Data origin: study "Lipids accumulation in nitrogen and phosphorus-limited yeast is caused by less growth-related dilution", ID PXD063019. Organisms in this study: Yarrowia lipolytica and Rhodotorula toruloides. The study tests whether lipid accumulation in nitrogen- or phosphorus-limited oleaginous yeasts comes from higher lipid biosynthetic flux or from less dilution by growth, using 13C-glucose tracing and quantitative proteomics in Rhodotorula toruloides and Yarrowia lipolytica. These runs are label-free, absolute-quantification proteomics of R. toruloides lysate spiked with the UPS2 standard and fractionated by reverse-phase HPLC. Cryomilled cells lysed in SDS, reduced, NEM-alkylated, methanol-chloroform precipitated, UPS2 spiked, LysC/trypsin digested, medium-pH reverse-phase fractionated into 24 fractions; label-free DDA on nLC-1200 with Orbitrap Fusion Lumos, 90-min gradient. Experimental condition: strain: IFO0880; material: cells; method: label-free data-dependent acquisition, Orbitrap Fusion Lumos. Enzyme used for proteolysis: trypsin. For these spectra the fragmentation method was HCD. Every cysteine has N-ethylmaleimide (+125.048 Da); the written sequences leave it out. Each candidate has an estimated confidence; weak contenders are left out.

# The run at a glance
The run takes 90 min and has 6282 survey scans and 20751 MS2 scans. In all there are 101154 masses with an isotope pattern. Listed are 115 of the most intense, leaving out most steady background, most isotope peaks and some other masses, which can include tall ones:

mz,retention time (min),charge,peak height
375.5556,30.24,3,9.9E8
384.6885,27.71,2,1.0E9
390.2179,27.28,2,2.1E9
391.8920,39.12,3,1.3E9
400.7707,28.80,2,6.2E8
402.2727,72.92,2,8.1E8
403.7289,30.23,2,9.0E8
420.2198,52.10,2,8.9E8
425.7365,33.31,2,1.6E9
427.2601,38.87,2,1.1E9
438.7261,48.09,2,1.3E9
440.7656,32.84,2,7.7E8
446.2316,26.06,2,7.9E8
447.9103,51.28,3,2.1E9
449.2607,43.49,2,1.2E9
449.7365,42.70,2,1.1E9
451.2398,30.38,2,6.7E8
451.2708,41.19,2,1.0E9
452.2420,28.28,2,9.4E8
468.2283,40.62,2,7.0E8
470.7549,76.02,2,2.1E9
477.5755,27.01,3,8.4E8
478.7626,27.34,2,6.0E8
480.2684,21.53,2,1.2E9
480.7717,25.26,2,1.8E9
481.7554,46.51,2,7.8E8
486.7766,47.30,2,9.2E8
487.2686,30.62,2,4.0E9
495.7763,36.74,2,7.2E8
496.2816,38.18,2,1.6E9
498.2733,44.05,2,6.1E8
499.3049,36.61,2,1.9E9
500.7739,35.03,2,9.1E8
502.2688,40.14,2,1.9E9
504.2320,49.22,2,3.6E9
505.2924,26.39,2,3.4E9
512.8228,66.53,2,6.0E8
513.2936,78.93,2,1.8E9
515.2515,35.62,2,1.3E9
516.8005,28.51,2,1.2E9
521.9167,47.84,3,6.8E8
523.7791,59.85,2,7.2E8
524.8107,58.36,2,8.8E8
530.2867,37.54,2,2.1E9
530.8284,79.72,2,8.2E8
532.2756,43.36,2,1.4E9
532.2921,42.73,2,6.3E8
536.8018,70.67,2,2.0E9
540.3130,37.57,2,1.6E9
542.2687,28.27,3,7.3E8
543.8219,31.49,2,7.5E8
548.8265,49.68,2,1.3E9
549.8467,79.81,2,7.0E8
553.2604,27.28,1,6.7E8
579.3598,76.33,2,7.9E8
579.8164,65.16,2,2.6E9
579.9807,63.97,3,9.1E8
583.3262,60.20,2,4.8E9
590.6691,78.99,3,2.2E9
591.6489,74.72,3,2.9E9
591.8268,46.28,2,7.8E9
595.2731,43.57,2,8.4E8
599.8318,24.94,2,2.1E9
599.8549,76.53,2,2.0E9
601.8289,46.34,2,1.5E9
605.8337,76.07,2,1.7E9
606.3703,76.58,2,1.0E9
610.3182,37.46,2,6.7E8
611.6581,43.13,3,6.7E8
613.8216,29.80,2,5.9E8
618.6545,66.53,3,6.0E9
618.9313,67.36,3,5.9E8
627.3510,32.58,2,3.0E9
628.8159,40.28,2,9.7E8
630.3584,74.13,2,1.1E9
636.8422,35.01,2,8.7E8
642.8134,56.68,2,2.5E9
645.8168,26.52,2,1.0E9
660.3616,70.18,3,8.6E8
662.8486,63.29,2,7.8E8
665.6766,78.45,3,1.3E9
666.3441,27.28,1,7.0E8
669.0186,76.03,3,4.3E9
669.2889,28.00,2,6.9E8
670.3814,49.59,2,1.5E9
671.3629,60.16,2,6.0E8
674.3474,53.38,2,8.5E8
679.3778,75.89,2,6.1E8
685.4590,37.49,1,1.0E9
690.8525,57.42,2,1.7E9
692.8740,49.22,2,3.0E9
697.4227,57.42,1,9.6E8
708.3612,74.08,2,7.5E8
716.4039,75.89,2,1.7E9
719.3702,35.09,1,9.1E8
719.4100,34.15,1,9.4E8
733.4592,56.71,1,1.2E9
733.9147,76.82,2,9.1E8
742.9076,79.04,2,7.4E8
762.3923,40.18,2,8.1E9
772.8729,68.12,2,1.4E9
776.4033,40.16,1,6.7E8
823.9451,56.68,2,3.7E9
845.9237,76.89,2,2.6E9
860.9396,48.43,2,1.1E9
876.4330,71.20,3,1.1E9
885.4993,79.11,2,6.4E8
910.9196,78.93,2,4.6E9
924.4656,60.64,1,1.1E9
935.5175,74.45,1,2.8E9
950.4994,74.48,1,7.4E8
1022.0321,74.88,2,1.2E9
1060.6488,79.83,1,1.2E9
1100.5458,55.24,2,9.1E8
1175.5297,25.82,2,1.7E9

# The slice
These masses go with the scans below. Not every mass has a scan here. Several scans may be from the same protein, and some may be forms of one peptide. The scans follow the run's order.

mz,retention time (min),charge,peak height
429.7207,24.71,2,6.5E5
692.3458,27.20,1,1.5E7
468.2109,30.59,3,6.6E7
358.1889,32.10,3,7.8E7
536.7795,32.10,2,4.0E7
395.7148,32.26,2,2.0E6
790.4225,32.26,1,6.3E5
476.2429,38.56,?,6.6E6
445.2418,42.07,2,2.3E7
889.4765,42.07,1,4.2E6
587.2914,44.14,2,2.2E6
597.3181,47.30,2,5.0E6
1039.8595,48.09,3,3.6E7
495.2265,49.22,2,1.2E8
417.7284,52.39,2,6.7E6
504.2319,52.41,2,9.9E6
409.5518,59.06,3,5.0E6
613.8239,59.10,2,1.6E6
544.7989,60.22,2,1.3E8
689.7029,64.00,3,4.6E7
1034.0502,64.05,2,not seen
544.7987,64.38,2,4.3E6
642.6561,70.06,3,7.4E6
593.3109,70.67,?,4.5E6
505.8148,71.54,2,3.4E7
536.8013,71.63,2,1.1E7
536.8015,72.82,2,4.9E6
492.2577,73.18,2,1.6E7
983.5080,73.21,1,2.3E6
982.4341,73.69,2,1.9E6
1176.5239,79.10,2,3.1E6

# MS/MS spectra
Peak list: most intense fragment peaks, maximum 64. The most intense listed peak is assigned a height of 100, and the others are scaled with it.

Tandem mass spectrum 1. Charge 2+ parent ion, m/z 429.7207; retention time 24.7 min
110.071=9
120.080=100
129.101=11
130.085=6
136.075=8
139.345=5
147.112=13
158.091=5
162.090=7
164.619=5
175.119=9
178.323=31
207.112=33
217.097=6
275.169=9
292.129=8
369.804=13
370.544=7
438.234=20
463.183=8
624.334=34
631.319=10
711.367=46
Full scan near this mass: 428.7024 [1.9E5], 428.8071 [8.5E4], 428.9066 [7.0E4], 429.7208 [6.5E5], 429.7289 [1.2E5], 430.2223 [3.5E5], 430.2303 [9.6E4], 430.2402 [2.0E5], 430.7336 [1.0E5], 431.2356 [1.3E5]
Peak identities: 147.112 = y1; 275.169 = y2; 438.234 = y3; 624.334 = y5; 711.367 = y6; 129.101 = y1-H2O; 130.085 = y1-NH3; 217.097 = b2-H2O; 207.112 = a2; 292.129 = internal YQ; 120.080 = immonium F; 136.075 = immonium Y
Call: FSSVYQK
Estimated probability: 0.99

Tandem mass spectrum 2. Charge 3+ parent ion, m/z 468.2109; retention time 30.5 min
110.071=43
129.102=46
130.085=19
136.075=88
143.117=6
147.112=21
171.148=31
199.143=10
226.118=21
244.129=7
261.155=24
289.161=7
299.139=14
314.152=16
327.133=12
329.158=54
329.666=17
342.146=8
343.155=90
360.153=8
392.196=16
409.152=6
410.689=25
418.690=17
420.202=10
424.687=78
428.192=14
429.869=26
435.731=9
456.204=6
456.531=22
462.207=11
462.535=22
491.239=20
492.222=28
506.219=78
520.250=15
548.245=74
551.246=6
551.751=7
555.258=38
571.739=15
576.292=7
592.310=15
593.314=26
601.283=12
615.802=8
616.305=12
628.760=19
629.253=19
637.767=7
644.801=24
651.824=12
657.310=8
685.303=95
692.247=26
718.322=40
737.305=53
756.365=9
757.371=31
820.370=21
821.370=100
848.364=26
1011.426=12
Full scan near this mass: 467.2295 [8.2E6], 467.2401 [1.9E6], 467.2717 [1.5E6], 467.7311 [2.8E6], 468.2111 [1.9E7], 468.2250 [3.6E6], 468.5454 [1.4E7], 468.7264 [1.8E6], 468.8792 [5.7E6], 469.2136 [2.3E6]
Peak identities: 147.112 = y1; 261.155 = y2; 392.196 = y3; 555.258 = y4; 718.322 = y5; 428.192 = y6^2+; 429.869 = y9^3+; 548.245 = b4; 685.303 = b5; 343.155 = b5^2+; 848.364 = b6; 424.687 = b6^2+; 1011.426 = b7; 506.219 = b7^2+; 571.739 = b8^2+; 628.760 = b9^2+; 129.102 = y1-H2O; 130.085 = y1-NH3; 244.129 = y2-NH3; 520.250 = a4; 657.310 = a5; 820.370 = a6; 462.207 = precursor-H2O^3+; 462.535 = precursor-NH3^3+; 299.139 = internal YY-CO; 327.133 = internal YY; 409.152 = internal YMN; 110.071 = immonium H; 136.075 = immonium Y
Call: DRFEHYYMNK
Estimated probability: 0.99

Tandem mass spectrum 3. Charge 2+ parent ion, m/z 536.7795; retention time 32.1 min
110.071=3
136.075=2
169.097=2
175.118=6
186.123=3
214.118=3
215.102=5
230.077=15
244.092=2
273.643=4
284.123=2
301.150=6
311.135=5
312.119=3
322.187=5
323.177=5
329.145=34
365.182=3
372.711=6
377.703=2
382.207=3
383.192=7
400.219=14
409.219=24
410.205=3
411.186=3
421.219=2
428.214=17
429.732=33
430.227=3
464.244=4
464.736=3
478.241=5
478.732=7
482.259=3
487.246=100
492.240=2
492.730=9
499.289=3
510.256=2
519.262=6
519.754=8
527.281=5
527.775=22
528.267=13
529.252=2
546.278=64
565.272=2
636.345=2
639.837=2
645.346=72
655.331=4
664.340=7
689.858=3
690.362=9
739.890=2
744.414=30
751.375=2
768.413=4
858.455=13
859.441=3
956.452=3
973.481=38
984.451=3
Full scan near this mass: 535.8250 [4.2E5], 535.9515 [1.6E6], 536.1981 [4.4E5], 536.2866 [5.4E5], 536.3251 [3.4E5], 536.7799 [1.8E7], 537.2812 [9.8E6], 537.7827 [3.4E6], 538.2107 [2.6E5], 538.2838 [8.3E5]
Peak identities: 175.118 = y1; 322.187 = y2; 409.219 = y3; 546.278 = y4; 273.643 = y4^2+; 645.346 = y5; 323.177 = y5^2+; 744.414 = y6; 372.711 = y6^2+; 858.455 = y7; 429.732 = y7^2+; 973.481 = y8; 487.246 = y8^2+; 215.102 = b2; 329.145 = b3; 428.214 = b4; 527.281 = b5; 664.340 = b6; 751.375 = b7; 529.252 = y4-NH3; 421.219 = y7-NH3^2+; 956.452 = y8-NH3; 478.241 = y8-H2O^2+; 478.732 = y8-NH3^2+; 311.135 = b3-H2O; 312.119 = b3-NH3; 410.205 = b4-H2O; 411.186 = b4-NH3; 510.256 = b5-NH3; 301.150 = a3; 400.219 = a4; 499.289 = a5; 636.345 = a6; 527.775 = precursor-H2O^2+; 528.267 = precursor-NH3^2+; 186.123 = internal NV-CO; 214.118 = internal NV; 230.077 = internal N[Deamidated]N; 110.071 = immonium H
Call: VN[Deamidated]NVVHSFR
Estimated probability: 0.99

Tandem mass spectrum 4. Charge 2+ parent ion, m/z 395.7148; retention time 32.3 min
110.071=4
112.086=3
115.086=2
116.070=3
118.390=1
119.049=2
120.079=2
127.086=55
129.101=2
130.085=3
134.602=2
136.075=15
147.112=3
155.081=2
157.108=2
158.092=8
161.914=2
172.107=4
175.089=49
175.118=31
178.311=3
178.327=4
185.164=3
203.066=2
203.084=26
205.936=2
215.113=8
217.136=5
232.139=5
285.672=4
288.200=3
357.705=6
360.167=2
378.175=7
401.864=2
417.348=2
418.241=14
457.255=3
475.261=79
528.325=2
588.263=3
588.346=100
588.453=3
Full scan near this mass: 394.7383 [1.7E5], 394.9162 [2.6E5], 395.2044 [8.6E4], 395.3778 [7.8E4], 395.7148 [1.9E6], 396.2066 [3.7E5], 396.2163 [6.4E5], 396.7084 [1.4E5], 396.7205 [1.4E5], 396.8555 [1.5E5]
Peak identities: 175.118 = y1; 232.139 = y2; 418.241 = y4; 475.261 = y5; 588.346 = y6; 203.084 = b2; 157.108 = y1-H2O; 158.092 = y1-NH3; 215.113 = y2-NH3; 457.255 = y5-H2O; 285.672 = y6-H2O^2+; 175.089 = a2; 112.086 = immonium R-NH3
Call: AMLGSVGR
Estimated probability: 0.85

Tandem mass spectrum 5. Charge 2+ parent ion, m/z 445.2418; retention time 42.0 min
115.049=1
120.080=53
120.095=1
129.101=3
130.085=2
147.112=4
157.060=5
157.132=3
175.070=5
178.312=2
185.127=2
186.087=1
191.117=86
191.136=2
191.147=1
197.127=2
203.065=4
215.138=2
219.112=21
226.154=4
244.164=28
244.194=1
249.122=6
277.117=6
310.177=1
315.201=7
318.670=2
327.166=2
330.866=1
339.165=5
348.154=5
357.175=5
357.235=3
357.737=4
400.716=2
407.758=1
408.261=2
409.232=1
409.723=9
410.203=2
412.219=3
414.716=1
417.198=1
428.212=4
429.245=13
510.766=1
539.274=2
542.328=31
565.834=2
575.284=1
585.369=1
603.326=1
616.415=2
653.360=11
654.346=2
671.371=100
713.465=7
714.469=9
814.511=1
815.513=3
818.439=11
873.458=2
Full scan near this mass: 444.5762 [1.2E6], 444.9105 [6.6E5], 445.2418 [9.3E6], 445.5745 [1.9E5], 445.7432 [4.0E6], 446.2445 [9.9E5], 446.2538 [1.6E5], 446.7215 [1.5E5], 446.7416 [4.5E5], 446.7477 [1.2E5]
Peak identities: 147.112 = y1; 244.164 = y2; 315.201 = y3; 429.245 = y4; 542.328 = y5; 671.371 = y6; 818.439 = y7; 409.723 = y7^2+; 219.112 = b2; 348.154 = b3; 575.284 = b5; 129.101 = y1-H2O; 130.085 = y1-NH3; 226.154 = y2-H2O; 412.219 = y4-NH3; 653.360 = y6-H2O; 654.346 = y6-NH3; 400.716 = y7-H2O^2+; 191.117 = a2; 186.087 = internal NA; 249.122 = internal FE-CO; 277.117 = internal FE; 339.165 = internal EIN-H2O; 357.175 = internal EIN; 428.212 = internal EINA; 120.080 = immonium F
Call: AFEINAPK
Estimated probability: 0.99

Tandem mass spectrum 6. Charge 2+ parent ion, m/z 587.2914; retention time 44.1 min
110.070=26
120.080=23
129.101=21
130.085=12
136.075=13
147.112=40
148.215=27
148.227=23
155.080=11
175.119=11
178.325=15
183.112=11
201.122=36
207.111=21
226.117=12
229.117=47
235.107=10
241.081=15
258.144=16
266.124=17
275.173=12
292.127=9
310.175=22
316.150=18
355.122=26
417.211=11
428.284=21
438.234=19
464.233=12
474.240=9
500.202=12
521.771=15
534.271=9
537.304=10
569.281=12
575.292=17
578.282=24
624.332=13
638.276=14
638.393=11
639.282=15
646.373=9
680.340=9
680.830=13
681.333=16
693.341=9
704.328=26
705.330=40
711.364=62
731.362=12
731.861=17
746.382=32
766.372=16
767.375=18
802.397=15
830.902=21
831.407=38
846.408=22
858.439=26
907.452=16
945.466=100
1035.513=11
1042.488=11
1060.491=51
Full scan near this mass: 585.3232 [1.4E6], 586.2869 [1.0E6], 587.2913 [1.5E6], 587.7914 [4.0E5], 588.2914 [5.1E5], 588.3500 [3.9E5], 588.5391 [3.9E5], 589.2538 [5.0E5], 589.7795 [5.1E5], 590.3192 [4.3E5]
Relative to scan 1, the neutral mass is about 315.14 Da heavier. Shared peaks include that scan's y1, y2, y3, y5 and y6.
Peak identities: 147.112 = y1; 275.173 = y2; 438.234 = y3; 537.304 = y4; 624.332 = y5; 711.364 = y6; 858.439 = y7; 945.466 = y8; 1060.491 = y9; 229.117 = b2; 316.150 = b3; 129.101 = y1-H2O; 130.085 = y1-NH3; 258.144 = y2-NH3; 464.233 = y8-H2O^2+; 1042.488 = y9-H2O; 201.122 = a2; 578.282 = precursor-H2O^2+; 207.111 = internal SF-CO; 235.107 = internal SF; 292.127 = internal YQ; 120.080 = immonium F; 136.075 = immonium Y
Call: LDSFSSVYQK
Estimated probability: 0.99

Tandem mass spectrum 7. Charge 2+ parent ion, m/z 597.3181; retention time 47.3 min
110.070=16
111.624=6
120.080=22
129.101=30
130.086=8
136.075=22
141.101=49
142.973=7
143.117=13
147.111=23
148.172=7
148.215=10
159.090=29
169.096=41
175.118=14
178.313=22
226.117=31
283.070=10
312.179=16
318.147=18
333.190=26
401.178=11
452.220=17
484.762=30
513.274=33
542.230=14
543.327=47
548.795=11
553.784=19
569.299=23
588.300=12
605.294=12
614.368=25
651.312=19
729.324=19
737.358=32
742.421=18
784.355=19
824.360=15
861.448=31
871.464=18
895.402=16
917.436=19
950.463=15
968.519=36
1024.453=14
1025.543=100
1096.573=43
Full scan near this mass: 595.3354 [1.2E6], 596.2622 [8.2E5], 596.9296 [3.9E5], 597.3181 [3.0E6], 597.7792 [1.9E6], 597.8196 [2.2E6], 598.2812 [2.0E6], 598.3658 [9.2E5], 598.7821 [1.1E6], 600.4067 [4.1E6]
Peak identities: 147.111 = y1; 333.190 = y2; 543.327 = y4; 614.368 = y5; 742.421 = y6; 871.464 = y7; 968.519 = y8; 484.762 = y8^2+; 1025.543 = y9; 513.274 = y9^2+; 1096.573 = y10; 548.795 = y10^2+; 169.096 = b2; 226.117 = b3; 452.220 = b5; 651.312 = b7; 861.448 = b9; 129.101 = y1-H2O; 130.086 = y1-NH3; 141.101 = a2; 159.090 = immonium W
Call: PAGPEQAPLWK
Estimated probability: 0.99

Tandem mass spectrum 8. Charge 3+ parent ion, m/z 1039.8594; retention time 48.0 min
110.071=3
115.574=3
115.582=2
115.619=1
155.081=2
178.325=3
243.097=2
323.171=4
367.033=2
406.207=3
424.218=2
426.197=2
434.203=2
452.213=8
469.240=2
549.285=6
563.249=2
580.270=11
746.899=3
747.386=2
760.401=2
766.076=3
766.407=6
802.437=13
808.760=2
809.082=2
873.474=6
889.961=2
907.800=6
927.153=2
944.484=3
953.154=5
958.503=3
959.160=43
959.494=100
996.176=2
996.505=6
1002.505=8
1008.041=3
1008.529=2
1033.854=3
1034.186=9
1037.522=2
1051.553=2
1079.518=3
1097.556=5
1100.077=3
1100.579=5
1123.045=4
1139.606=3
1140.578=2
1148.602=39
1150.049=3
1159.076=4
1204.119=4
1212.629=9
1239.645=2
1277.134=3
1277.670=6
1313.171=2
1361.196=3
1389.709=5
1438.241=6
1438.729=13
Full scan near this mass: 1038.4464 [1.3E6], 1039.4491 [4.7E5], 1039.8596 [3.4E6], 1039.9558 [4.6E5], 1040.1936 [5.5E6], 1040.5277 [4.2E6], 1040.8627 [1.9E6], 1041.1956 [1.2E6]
Peak identities: 802.437 = y8; 873.474 = y9; 1097.556 = y11; 549.285 = y11^2+; 1239.645 = y13; 746.899 = y16^2+; 1008.041 = y21^2+; 1051.553 = y22^2+; 1100.077 = y23^2+; 1148.602 = y24^2+; 1212.629 = y25^2+; 1361.196 = y28^2+; 1389.709 = y29^2+; 1438.241 = y30^2+; 959.160 = y30^3+; 243.097 = b2; 1079.518 = b22^2+; 1123.045 = b23^2+; 1139.606 = y24-H2O^2+; 1204.119 = y25-NH3^2+; 1150.049 = b24-NH3^2+; 1033.854 = precursor-H2O^3+; 1034.186 = precursor-NH3^3+; 323.171 = internal QPP; 424.218 = internal PATPG; 426.197 = internal PAEQ; 452.213 = internal EQPP; 580.270 = internal PGPAEQ; 110.071 = immonium H; 959.494 = y30^3+ M+1; 1100.579 = y23^2+ M+1
Call: [Acetyl]-AEPGPAEQPPSPRPATPGVAAHSAPSGSLVSR
Estimated probability: 0.90

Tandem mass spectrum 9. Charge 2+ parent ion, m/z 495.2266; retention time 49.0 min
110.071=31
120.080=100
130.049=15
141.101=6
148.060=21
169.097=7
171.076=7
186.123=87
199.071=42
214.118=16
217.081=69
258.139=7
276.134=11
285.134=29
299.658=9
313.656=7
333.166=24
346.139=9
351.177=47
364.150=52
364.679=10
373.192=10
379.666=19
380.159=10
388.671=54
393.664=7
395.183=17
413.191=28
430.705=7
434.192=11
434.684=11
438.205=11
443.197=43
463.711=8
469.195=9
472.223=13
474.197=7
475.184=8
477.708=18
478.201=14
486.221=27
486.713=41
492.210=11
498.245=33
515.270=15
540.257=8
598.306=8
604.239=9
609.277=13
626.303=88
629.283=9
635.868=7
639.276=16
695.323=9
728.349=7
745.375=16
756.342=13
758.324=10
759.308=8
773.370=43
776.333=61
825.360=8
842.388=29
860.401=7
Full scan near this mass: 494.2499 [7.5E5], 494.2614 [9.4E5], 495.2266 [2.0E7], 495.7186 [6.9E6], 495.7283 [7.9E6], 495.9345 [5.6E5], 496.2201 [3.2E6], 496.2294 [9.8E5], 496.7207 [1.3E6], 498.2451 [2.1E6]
Peak identities: 148.060 = y1; 217.081 = y2; 364.150 = y3; 492.210 = y4; 639.276 = y5; 776.333 = y6; 388.671 = y6^2+; 438.205 = y7^2+; 214.118 = b2; 351.177 = b3; 498.245 = b4; 626.303 = b5; 313.656 = b5^2+; 773.370 = b6; 842.388 = b7; 130.049 = y1-H2O; 199.071 = y2-H2O; 346.139 = y3-H2O; 474.197 = y4-H2O; 475.184 = y4-NH3; 758.324 = y6-H2O; 759.308 = y6-NH3; 379.666 = y6-H2O^2+; 380.159 = y6-NH3^2+; 333.166 = b3-H2O; 609.277 = b5-NH3; 756.342 = b6-NH3; 825.360 = b7-NH3; 413.191 = b7-NH3^2+; 186.123 = a2; 598.306 = a5; 745.375 = a6; 486.221 = precursor-H2O^2+; 486.713 = precursor-NH3^2+; 276.134 = internal FQ; 285.134 = internal HF; 110.071 = immonium H; 120.080 = immonium F
Call: NVHFQFS[Dehydrated]E
Estimated probability: 0.75
Runners-up: NVHFQFSE[Dehydrated] [0.15]

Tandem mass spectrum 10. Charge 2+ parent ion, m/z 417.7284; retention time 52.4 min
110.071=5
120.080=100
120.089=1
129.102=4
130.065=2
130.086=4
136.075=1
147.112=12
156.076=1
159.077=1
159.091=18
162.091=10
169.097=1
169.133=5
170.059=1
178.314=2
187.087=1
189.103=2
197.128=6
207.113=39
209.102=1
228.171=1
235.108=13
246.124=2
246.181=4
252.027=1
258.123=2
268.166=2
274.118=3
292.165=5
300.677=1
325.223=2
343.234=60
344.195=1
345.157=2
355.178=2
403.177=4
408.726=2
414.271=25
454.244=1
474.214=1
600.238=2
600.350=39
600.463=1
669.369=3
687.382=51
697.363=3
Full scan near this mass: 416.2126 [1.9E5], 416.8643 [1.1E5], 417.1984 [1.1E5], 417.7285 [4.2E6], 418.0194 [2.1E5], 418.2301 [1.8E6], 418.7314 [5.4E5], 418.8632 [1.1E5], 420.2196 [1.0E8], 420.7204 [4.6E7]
Peak identities: 147.112 = y1; 246.181 = y2; 343.234 = y3; 414.271 = y4; 600.350 = y5; 300.677 = y5^2+; 687.382 = y6; 344.195 = y6^2+; 235.108 = b2; 129.102 = y1-H2O; 130.086 = y1-NH3; 228.171 = y2-H2O; 325.223 = y3-H2O; 292.165 = y5-NH3^2+; 669.369 = y6-H2O; 403.177 = b3-H2O; 474.214 = b4-H2O; 207.113 = a2; 408.726 = precursor-H2O^2+; 169.097 = internal AP; 169.133 = internal PV-CO; 197.128 = internal PV; 246.124 = internal SW-CO; 258.123 = internal WA; 268.166 = internal APV; 274.118 = internal SW; 345.157 = internal SWA; 355.178 = internal WAP; 454.244 = internal WAPV; 120.080 = immonium F; 159.091 = immonium W
Call: FSWAPVK
Estimated probability: 0.99

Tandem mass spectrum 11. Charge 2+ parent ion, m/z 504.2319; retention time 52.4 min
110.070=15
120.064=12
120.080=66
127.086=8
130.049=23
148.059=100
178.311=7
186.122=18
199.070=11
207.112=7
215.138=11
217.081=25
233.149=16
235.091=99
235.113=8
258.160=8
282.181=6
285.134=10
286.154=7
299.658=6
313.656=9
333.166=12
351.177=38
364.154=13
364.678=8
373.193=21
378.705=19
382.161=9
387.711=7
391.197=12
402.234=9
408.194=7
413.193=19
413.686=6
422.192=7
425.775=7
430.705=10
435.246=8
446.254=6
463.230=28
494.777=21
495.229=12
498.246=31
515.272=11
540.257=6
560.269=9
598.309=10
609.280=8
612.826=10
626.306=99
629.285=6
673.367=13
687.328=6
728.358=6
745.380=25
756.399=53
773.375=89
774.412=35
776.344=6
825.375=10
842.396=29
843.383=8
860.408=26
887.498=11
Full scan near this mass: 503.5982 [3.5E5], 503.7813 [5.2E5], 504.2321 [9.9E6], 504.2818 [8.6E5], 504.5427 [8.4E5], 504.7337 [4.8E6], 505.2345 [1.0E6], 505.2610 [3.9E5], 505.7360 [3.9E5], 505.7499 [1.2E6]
Peak identities: 148.059 = y1; 235.091 = y2; 382.161 = y3; 351.177 = b3; 498.246 = b4; 626.306 = b5; 313.656 = b5^2+; 773.375 = b6; 860.408 = b7; 430.705 = b7^2+; 130.049 = y1-H2O; 217.081 = y2-H2O; 364.154 = y3-H2O; 776.344 = y6-H2O; 333.166 = b3-H2O; 609.280 = b5-NH3; 842.396 = b7-H2O; 843.383 = b7-NH3; 422.192 = b7-NH3^2+; 186.122 = a2; 598.309 = a5; 745.380 = a6; 495.229 = precursor-H2O^2+; 285.134 = internal HF; 413.193 = internal HFQ; 110.070 = immonium H; 120.080 = immonium F
Call: NVHFQFSE
Estimated probability: 0.99

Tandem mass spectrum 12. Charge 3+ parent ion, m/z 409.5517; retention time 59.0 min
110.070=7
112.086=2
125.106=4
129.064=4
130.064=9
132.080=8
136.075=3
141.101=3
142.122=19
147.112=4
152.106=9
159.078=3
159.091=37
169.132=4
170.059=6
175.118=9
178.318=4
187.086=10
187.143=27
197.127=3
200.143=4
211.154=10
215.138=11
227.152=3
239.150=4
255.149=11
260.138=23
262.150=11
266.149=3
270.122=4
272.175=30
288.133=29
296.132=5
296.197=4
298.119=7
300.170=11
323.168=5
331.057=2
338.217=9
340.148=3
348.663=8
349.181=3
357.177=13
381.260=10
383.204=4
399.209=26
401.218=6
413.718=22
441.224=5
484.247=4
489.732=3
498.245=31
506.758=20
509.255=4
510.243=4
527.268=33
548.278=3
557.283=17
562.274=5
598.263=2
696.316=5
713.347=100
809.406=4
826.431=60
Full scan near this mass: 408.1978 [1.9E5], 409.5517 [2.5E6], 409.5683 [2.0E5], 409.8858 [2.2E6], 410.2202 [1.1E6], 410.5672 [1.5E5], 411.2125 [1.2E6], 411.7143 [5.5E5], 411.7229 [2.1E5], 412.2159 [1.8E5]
Peak identities: 175.118 = y1; 262.150 = y2; 399.209 = y3; 527.268 = y4; 713.347 = y5; 357.177 = y5^2+; 826.431 = y6; 413.718 = y6^2+; 506.758 = y7^2+; 557.283 = y8^2+; 215.138 = b2; 401.218 = b3; 509.255 = y4-H2O; 510.243 = y4-NH3; 696.316 = y5-NH3; 348.663 = y5-NH3^2+; 809.406 = y6-NH3; 498.245 = y7-NH3^2+; 548.278 = y8-H2O^2+; 197.127 = b2-H2O; 383.204 = b3-H2O; 187.143 = a2; 260.138 = internal TW-CO; 270.122 = internal TW-H2O; 272.175 = internal WL-CO; 288.133 = internal TW; 300.170 = internal WL; 110.070 = immonium H; 112.086 = immonium R-NH3; 159.091 = immonium W
Call: LTWLWQHSR
Estimated probability: 0.99

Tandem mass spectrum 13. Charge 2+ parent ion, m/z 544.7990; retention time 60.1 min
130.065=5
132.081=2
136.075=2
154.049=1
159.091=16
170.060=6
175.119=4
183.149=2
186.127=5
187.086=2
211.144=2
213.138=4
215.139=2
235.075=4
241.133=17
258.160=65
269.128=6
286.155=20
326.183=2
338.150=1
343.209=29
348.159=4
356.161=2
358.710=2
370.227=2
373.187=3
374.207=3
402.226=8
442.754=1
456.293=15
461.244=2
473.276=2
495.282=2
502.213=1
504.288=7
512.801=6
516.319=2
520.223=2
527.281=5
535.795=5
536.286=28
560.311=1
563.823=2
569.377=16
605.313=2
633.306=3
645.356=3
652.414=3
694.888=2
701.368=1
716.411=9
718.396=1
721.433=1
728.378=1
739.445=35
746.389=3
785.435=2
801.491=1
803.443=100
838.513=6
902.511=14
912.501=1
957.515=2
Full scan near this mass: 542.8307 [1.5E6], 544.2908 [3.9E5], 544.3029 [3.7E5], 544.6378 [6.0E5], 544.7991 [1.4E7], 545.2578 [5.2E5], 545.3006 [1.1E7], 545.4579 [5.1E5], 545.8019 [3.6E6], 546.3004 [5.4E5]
Peak identities: 175.119 = y1; 343.209 = y3; 456.293 = y4; 569.377 = y5; 716.411 = y6; 358.710 = y6^2+; 803.443 = y7; 402.226 = y7^2+; 902.511 = y8; 286.155 = b2; 373.187 = b3; 520.223 = b4; 633.306 = b5; 746.389 = b6; 326.183 = y3-NH3; 652.414 = y6-CH4SO; 739.445 = y7-CH4SO; 785.435 = y7-H2O; 370.227 = y7-CH4SO^2+; 838.513 = y8-CH4SO; 442.754 = y8-H2O^2+; 502.213 = b4-H2O; 728.378 = b6-H2O; 258.160 = a2; 605.313 = a5; 718.396 = a6; 512.801 = precursor-CH4SO^2+; 535.795 = precursor-H2O^2+; 536.286 = precursor-NH3^2+; 183.149 = internal LP-CO; 211.144 = internal LP; 235.075 = internal SM[Oxidation]; 348.159 = internal SM[Oxidation]L; 461.244 = internal SM[Oxidation]LL; 159.091 = immonium W
Call: WVSM[Oxidation]LLPAR
Estimated probability: 0.99

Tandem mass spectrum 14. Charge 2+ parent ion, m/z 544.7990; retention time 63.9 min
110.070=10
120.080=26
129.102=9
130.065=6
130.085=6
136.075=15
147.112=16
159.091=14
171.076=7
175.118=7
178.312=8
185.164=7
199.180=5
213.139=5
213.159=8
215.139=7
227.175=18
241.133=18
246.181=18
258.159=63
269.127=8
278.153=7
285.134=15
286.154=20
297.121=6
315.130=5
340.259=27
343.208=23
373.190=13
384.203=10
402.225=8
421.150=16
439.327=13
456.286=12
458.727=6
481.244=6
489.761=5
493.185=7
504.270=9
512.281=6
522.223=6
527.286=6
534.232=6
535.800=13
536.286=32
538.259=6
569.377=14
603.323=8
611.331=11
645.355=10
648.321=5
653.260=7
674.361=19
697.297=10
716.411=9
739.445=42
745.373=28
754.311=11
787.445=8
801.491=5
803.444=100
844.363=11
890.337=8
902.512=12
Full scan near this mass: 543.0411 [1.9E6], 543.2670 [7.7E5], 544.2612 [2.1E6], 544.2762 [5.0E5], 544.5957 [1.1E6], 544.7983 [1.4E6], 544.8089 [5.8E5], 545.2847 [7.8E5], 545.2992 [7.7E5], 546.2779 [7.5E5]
The same precursor as scan 13, but 4 min later. Recurring here: that scan's b3, y1, y3, y5, y6, y7, y7^2+ and y8.
Peak identities: 175.118 = y1; 343.208 = y3; 569.377 = y5; 716.411 = y6; 803.444 = y7; 402.225 = y7^2+; 902.512 = y8; 286.154 = b2; 373.190 = b3; 739.445 = y7-CH4SO; 258.159 = a2; 536.286 = precursor-NH3^2+; 159.091 = immonium W
Call: WVSM[Oxidation]LLPAR
Estimated probability: 0.99

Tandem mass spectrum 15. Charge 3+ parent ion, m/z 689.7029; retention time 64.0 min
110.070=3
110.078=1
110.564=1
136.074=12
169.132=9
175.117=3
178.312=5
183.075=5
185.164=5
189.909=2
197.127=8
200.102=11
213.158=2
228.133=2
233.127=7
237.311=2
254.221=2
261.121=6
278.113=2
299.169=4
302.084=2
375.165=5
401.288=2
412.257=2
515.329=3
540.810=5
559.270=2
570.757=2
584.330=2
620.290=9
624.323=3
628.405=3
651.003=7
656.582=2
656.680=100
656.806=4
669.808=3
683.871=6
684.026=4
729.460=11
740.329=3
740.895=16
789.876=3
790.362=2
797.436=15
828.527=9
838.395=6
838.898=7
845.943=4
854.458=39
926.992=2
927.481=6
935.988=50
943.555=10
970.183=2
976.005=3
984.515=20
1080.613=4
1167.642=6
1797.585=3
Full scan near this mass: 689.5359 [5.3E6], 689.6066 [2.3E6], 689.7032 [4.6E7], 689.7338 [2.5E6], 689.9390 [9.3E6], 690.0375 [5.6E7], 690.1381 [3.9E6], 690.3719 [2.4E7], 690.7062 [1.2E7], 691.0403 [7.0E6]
Peak identities: 175.117 = y1; 401.288 = y3; 515.329 = y4; 729.460 = y6; 828.527 = y7; 943.555 = y8; 1080.613 = y9; 540.810 = y9^2+; 1167.642 = y10; 584.330 = y10^2+; 683.871 = y12^2+; 740.895 = y13^2+; 797.436 = y14^2+; 854.458 = y15^2+; 935.988 = y16^2+; 984.515 = y17^2+; 656.680 = y17^3+; 197.127 = b2; 620.290 = b11^2+; 845.943 = y15-NH3^2+; 926.992 = y16-H2O^2+; 927.481 = y16-NH3^2+; 976.005 = y17-NH3^2+; 169.132 = a2; 684.026 = precursor-NH3^3+; 200.102 = internal AQ; 228.133 = internal NL; 233.127 = internal PY-CO; 261.121 = internal PY; 278.113 = internal YN; 299.169 = internal LNA; 375.165 = internal PYN; 110.070 = immonium H; 136.074 = immonium Y
Call: VPYNLNAQSHDVTINLIR
Estimated probability: 0.99

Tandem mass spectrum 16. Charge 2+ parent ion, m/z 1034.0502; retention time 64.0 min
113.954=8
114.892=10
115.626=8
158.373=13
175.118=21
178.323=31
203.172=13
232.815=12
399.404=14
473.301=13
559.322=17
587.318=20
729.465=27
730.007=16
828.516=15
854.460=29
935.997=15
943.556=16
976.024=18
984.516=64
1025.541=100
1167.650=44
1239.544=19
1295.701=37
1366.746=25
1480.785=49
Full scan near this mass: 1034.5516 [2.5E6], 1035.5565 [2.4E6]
The same neutral mass as scan 15, in a different charge state and at about the same time. Recurring here: scan 15's y1, y6, y8, y10, y15^2+, y16^2+ and y17^2+.
Peak identities: 175.118 = y1; 729.465 = y6; 943.556 = y8; 1167.650 = y10; 1295.701 = y11; 1366.746 = y12; 1480.785 = y13; 854.460 = y15^2+; 935.997 = y16^2+; 984.516 = y17^2+; 587.318 = b5; 559.322 = a5; 1025.541 = precursor-NH3^2+
Call: VPYNLNAQSHDVTINLIR
Estimated probability: 0.99

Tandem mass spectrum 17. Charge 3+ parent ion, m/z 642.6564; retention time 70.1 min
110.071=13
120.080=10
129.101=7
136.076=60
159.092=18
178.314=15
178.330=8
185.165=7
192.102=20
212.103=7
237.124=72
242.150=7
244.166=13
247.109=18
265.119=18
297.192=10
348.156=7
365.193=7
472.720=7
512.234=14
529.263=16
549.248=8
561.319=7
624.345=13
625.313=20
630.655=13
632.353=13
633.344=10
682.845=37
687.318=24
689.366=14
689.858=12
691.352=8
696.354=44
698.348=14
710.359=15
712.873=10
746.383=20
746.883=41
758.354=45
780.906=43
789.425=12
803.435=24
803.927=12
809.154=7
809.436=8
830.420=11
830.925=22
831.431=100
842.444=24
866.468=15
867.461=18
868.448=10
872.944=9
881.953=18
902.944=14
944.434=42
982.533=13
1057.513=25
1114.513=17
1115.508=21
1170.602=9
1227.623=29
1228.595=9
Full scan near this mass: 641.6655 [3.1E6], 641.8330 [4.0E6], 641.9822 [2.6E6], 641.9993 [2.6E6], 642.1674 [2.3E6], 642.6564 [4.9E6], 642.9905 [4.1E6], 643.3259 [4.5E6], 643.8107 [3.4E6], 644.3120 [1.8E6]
Peak identities: 244.166 = y2; 687.318 = y5; 758.354 = y6; 944.434 = y7; 472.720 = y7^2+; 1057.513 = y8; 529.263 = y8^2+; 1170.602 = y9; 1227.623 = y10; 682.845 = y11^2+; 780.906 = y13^2+; 831.431 = y14^2+; 881.953 = y15^2+; 265.119 = b2; 982.533 = b9; 129.101 = y1-H2O; 872.944 = y15-H2O^2+; 247.109 = b2-H2O; 348.156 = b3-H2O; 237.124 = a2; 110.071 = immonium H; 136.076 = immonium Y; 159.092 = immonium W
Call: YTTPVHGLLWACQSPK
Estimated probability: 0.99

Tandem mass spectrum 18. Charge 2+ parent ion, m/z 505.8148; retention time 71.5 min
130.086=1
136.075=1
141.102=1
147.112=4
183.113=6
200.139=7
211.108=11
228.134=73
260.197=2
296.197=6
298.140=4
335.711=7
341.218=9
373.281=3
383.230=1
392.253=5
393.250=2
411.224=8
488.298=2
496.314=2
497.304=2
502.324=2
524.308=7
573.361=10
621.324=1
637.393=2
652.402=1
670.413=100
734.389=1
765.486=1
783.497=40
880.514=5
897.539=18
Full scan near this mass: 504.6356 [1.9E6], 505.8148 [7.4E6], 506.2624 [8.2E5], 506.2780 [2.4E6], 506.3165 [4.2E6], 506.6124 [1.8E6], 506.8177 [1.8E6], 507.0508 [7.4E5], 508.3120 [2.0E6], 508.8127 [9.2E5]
Peak identities: 147.112 = y1; 260.197 = y2; 373.281 = y3; 502.324 = y4; 573.361 = y5; 670.413 = y6; 335.711 = y6^2+; 783.497 = y7; 392.253 = y7^2+; 897.539 = y8; 228.134 = b2; 341.218 = b3; 130.086 = y1-NH3; 652.402 = y6-H2O; 765.486 = y7-H2O; 880.514 = y8-NH3; 211.108 = b2-NH3; 621.324 = b6-NH3; 200.139 = a2; 497.304 = precursor-NH3^2+; 298.140 = internal PAE; 411.224 = internal LPAE; 524.308 = internal PAELL
Call: LNLPAELLK
Estimated probability: 0.99

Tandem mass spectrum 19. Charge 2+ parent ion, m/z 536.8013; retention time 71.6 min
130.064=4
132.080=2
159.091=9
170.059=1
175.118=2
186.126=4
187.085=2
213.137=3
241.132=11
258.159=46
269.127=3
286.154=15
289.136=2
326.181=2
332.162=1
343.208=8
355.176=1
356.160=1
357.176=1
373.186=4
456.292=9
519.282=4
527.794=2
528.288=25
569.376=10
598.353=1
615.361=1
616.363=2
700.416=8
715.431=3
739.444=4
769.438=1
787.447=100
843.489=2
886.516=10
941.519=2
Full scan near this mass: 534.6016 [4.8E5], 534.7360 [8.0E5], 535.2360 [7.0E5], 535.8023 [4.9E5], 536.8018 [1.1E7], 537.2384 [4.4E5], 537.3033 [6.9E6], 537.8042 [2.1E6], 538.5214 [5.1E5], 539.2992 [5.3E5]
Against scan 13, this peptide measures about 16.00 Da lighter. Shared peaks include that scan's b2, b3, y1, y3, y4 and y5. Moved by the same mass: scan 13's y6 to 700.416, y7 to 787.447, y8 to 886.516.
Peak identities: 175.118 = y1; 343.208 = y3; 456.292 = y4; 569.376 = y5; 700.416 = y6; 787.447 = y7; 886.516 = y8; 286.154 = b2; 373.186 = b3; 326.181 = y3-NH3; 769.438 = y7-H2O; 355.176 = b3-H2O; 258.159 = a2; 527.794 = precursor-H2O^2+; 528.288 = precursor-NH3^2+; 332.162 = internal SML; 159.091 = immonium W
Call: WVSMLLPAR
Estimated probability: 0.99

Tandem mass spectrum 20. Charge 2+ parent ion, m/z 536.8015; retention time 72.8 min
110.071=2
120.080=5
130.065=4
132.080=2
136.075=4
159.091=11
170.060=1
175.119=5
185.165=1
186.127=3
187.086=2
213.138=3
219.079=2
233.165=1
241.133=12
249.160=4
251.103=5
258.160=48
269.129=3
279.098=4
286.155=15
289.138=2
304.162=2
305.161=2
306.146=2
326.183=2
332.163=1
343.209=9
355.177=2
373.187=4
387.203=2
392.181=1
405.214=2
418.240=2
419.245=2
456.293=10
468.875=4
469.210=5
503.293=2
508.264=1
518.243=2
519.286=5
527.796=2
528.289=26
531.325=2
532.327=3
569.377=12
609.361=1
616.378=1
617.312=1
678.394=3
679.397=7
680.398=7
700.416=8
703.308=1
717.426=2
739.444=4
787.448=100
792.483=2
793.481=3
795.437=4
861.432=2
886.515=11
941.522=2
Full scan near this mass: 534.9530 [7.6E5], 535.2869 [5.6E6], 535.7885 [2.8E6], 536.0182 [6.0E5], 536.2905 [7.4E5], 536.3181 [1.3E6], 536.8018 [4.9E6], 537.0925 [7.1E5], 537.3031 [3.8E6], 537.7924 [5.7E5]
The same precursor as scan 19. Shared peaks include that scan's b3, y1, y3, y4, y5, y6, y7 and y8.
Peak identities: 175.119 = y1; 343.209 = y3; 456.293 = y4; 569.377 = y5; 700.416 = y6; 787.448 = y7; 886.515 = y8; 286.155 = b2; 373.187 = b3; 617.312 = b5; 326.183 = y3-NH3; 355.177 = b3-H2O; 258.160 = a2; 527.796 = precursor-H2O^2+; 528.289 = precursor-NH3^2+; 219.079 = internal SM; 332.163 = internal SML; 159.091 = immonium W
Call: WVSMLLPAR
Estimated probability: 0.99

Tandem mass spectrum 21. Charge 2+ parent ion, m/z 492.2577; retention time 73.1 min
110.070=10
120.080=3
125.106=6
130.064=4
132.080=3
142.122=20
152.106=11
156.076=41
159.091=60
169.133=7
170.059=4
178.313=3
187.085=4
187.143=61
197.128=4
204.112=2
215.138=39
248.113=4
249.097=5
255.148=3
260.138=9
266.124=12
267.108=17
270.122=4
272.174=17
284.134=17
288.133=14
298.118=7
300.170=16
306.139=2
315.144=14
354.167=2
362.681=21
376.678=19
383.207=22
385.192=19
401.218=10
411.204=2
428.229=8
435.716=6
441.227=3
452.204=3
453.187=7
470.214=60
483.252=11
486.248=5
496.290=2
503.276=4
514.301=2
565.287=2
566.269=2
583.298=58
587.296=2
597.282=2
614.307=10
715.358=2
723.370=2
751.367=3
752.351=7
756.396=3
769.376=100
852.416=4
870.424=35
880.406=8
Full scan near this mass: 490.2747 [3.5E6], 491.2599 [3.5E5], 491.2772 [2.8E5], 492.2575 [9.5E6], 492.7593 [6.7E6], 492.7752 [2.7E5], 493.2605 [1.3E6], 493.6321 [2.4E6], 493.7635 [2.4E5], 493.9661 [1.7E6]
Compared with scan 12, this peptide measures about 243.13 Da lighter. The peaks in common include scan 12's b2 and b3. Moved by the same mass, divided by the ion's charge: scan 12's y3 to 156.076 (y1 here), y4 to 284.134 (y2 here), y5 to 470.214 (y3 here), y6 to 583.298 (y4 here), y7^2+ to 385.192 (y5^2+ here).
Peak identities: 156.076 = y1; 284.134 = y2; 470.214 = y3; 583.298 = y4; 769.376 = y5; 385.192 = y5^2+; 870.424 = y6; 435.716 = y6^2+; 215.138 = b2; 401.218 = b3; 514.301 = b4; 266.124 = y2-H2O; 267.108 = y2-NH3; 452.204 = y3-H2O; 453.187 = y3-NH3; 565.287 = y4-H2O; 566.269 = y4-NH3; 752.351 = y5-NH3; 376.678 = y5-NH3^2+; 852.416 = y6-H2O; 197.128 = b2-H2O; 383.207 = b3-H2O; 496.290 = b4-H2O; 187.143 = a2; 483.252 = precursor-H2O^2+; 260.138 = internal TW-CO; 270.122 = internal TW-H2O; 272.174 = internal WL-CO; 288.133 = internal TW; 300.170 = internal WL; 315.144 = internal WQ; 428.229 = internal LWQ; 486.248 = internal WLW; 587.296 = internal TWLW; 614.307 = internal WLWQ; 110.070 = immonium H; 159.091 = immonium W
Call: LTWLWQH
Estimated probability: 0.99

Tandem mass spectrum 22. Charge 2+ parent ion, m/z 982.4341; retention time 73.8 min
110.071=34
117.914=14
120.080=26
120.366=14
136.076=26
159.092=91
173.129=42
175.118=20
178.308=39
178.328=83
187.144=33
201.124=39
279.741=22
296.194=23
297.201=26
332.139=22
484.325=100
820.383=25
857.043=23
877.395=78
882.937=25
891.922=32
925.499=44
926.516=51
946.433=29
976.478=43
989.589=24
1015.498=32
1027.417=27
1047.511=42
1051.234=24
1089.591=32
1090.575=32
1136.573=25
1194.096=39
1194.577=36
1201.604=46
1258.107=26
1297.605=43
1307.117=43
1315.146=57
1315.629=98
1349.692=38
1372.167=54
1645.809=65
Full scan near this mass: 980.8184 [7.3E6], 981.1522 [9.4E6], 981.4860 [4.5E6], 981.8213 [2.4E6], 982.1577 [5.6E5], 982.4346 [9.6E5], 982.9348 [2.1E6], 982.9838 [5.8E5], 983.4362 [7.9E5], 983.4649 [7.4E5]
Peak identities: 175.118 = y1; 820.383 = y7; 877.395 = y8; 976.478 = y9; 1047.511 = y10; 1297.605 = y12; 136.076 = immonium Y; 159.092 = immonium W
Call: WSTEYSYAVGDGMWGVR
Estimated probability: 0.90

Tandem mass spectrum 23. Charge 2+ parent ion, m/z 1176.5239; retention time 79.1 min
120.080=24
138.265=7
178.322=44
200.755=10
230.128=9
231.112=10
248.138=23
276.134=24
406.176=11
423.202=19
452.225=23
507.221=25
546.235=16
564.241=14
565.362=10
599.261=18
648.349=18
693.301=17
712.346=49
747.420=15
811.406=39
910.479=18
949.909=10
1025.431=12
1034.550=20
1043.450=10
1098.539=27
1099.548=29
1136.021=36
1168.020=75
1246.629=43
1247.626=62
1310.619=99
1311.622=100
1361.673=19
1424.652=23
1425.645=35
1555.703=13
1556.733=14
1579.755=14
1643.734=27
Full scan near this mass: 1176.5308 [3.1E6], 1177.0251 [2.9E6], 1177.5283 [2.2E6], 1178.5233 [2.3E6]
Peak identities: 452.225 = y3; 599.261 = y4; 712.346 = y5; 811.406 = y6; 910.479 = y7; 1098.539 = y9; 1310.619 = y11; 1424.652 = y12; 1555.703 = y13; 276.134 = b2; 423.202 = b3; 648.349 = y5-CH4SO; 1246.629 = y11-CH4SO; 406.176 = b3-NH3; 507.221 = b4-NH3; 564.241 = b5-NH3; 248.138 = a2; 1168.020 = precursor-NH3^2+; 120.080 = immonium F; 1099.548 = y9 M+1; 1247.626 = y11-CH4SO M+1; 1311.622 = y11 M+1; 1425.645 = y12 M+1
Call: QFFTGESMNPDGMVVLM[Oxidation]NYR
Estimated probability: 0.99

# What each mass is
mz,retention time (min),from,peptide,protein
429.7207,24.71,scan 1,FSSVYQK,40S ribosomal protein S7 (A0A061AM90)
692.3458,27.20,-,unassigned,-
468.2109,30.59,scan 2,DRFEHYYMNK,Cullin-1 (A0A2S9ZY05)
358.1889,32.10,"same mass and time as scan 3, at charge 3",VN[Deamidated]NVVHSFR,Translationally-controlled tumor protein homolog (A0A0K3C766)
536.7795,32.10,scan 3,VN[Deamidated]NVVHSFR,Translationally-controlled tumor protein homolog (A0A0K3C766)
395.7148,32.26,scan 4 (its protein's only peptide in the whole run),AMLGSVGR,DUF500-domain containing protein (A0A2S9ZWD1) (rests on one peptide)
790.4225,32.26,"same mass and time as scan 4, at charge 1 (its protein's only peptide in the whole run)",AMLGSVGR,DUF500-domain containing protein (A0A2S9ZWD1) (rests on one peptide)
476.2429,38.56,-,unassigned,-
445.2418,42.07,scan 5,AFEINAPK,BY PROTMAP: gi|472584118|gb|EMS21724.1| protease IV [Rhodosporidium toruloides NP11] gi|647394558|emb|CDR35789.1| RHTO0S01e07140g1_1 [Rhodosporidium toruloides] (A0A0K3CI81)
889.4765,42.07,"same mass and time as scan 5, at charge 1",AFEINAPK,BY PROTMAP: gi|472584118|gb|EMS21724.1| protease IV [Rhodosporidium toruloides NP11] gi|647394558|emb|CDR35789.1| RHTO0S01e07140g1_1 [Rhodosporidium toruloides] (A0A0K3CI81)
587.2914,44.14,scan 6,LDSFSSVYQK,40S ribosomal protein S7 (A0A061AM90)
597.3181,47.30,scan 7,PAGPEQAPLWK,Ribonuclease (A0A061B776)
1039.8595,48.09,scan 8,[Acetyl]-AEPGPAEQPPSPRPATPGVAAHSAPSGSLVSR,BY PROTMAP: gi|472584118|gb|EMS21724.1| protease IV [Rhodosporidium toruloides NP11] gi|647394558|emb|CDR35789.1| RHTO0S01e07140g1_1 [Rhodosporidium toruloides] (A0A0K3CI81)
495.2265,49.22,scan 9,NVHFQFS[Dehydrated]E (site uncertain),40S ribosomal protein S7 (A0A061AM90)
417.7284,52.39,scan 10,FSWAPVK,Ribonuclease (A0A061B776)
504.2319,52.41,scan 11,NVHFQFSE,40S ribosomal protein S7 (A0A061AM90)
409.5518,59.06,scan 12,LTWLWQHSR,Cullin-1 (A0A2S9ZY05)
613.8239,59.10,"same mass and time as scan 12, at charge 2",LTWLWQHSR,Cullin-1 (A0A2S9ZY05)
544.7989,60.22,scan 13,WVSM[Oxidation]LLPAR,RHTO0S06e05842g1_1 (A0A061AX20)
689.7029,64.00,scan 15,VPYNLNAQSHDVTINLIR,Ribonuclease (A0A061B776)
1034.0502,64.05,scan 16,VPYNLNAQSHDVTINLIR,Ribonuclease (A0A061B776)
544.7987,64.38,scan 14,WVSM[Oxidation]LLPAR,RHTO0S06e05842g1_1 (A0A061AX20)
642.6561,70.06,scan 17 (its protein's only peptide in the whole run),YTTPVHGLLWACQSPK,Clp1-like protein (A0A2T0A426) (rests on one peptide)
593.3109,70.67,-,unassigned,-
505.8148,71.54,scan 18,LNLPAELLK,Cullin-1 (A0A2S9ZY05)
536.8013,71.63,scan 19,WVSMLLPAR,RHTO0S06e05842g1_1 (A0A061AX20)
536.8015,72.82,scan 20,WVSMLLPAR,RHTO0S06e05842g1_1 (A0A061AX20)
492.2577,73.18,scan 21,LTWLWQH,Cullin-1 (A0A2S9ZY05)
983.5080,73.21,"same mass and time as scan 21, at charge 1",LTWLWQH,Cullin-1 (A0A2S9ZY05)
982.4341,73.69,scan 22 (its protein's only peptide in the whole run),WSTEYSYAVGDGMWGVR,Mitochondrial distribution and morphology protein 10 (A0A0K3CJ28) (rests on one peptide)
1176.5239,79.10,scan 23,QFFTGESMNPDGMVVLM[Oxidation]NYR,Translationally-controlled tumor protein homolog (A0A0K3C766)

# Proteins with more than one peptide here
- Scans 1, 6, 9 and 11: 3 peptides of 40S ribosomal protein S7 (AAT19DRAFT_12481, A0A061AM90). These scans cover residues 171-180 and 185-192 of its 192 residues.
- Scans 2, 12, 18 and 21: 4 peptides of Cullin-1 (AAT19DRAFT_10797, A0A2S9ZY05). These scans cover residues 573-581, 584-593 and 599-607 of its 809 residues.
- Scans 3 and 23: 2 peptides of Translationally-controlled tumor protein homolog (FGENESH: predicted gene_1.141, A0A0K3C766). These scans cover residues 64-72 and 128-147 of its 167 residues.
- Scans 5 and 8: 2 peptides of BY PROTMAP: gi|472584118|gb|EMS21724.1| protease IV [Rhodosporidium toruloides NP11] gi|647394558|emb|CDR35789.1| RHTO0S01e07140g1_1 [Rhodosporidium toruloides] (FGENESH: predicted gene_10.47, A0A0K3CI81). These scans cover residues 2-33 and 592-599 of its 928 residues.
- Scans 7, 10, 15 and 16: 3 peptides of Ribonuclease (RHTO0S_11e04346g, A0A061B776). These scans cover residues 157-174, 295-301 and 328-338 of its 348 residues.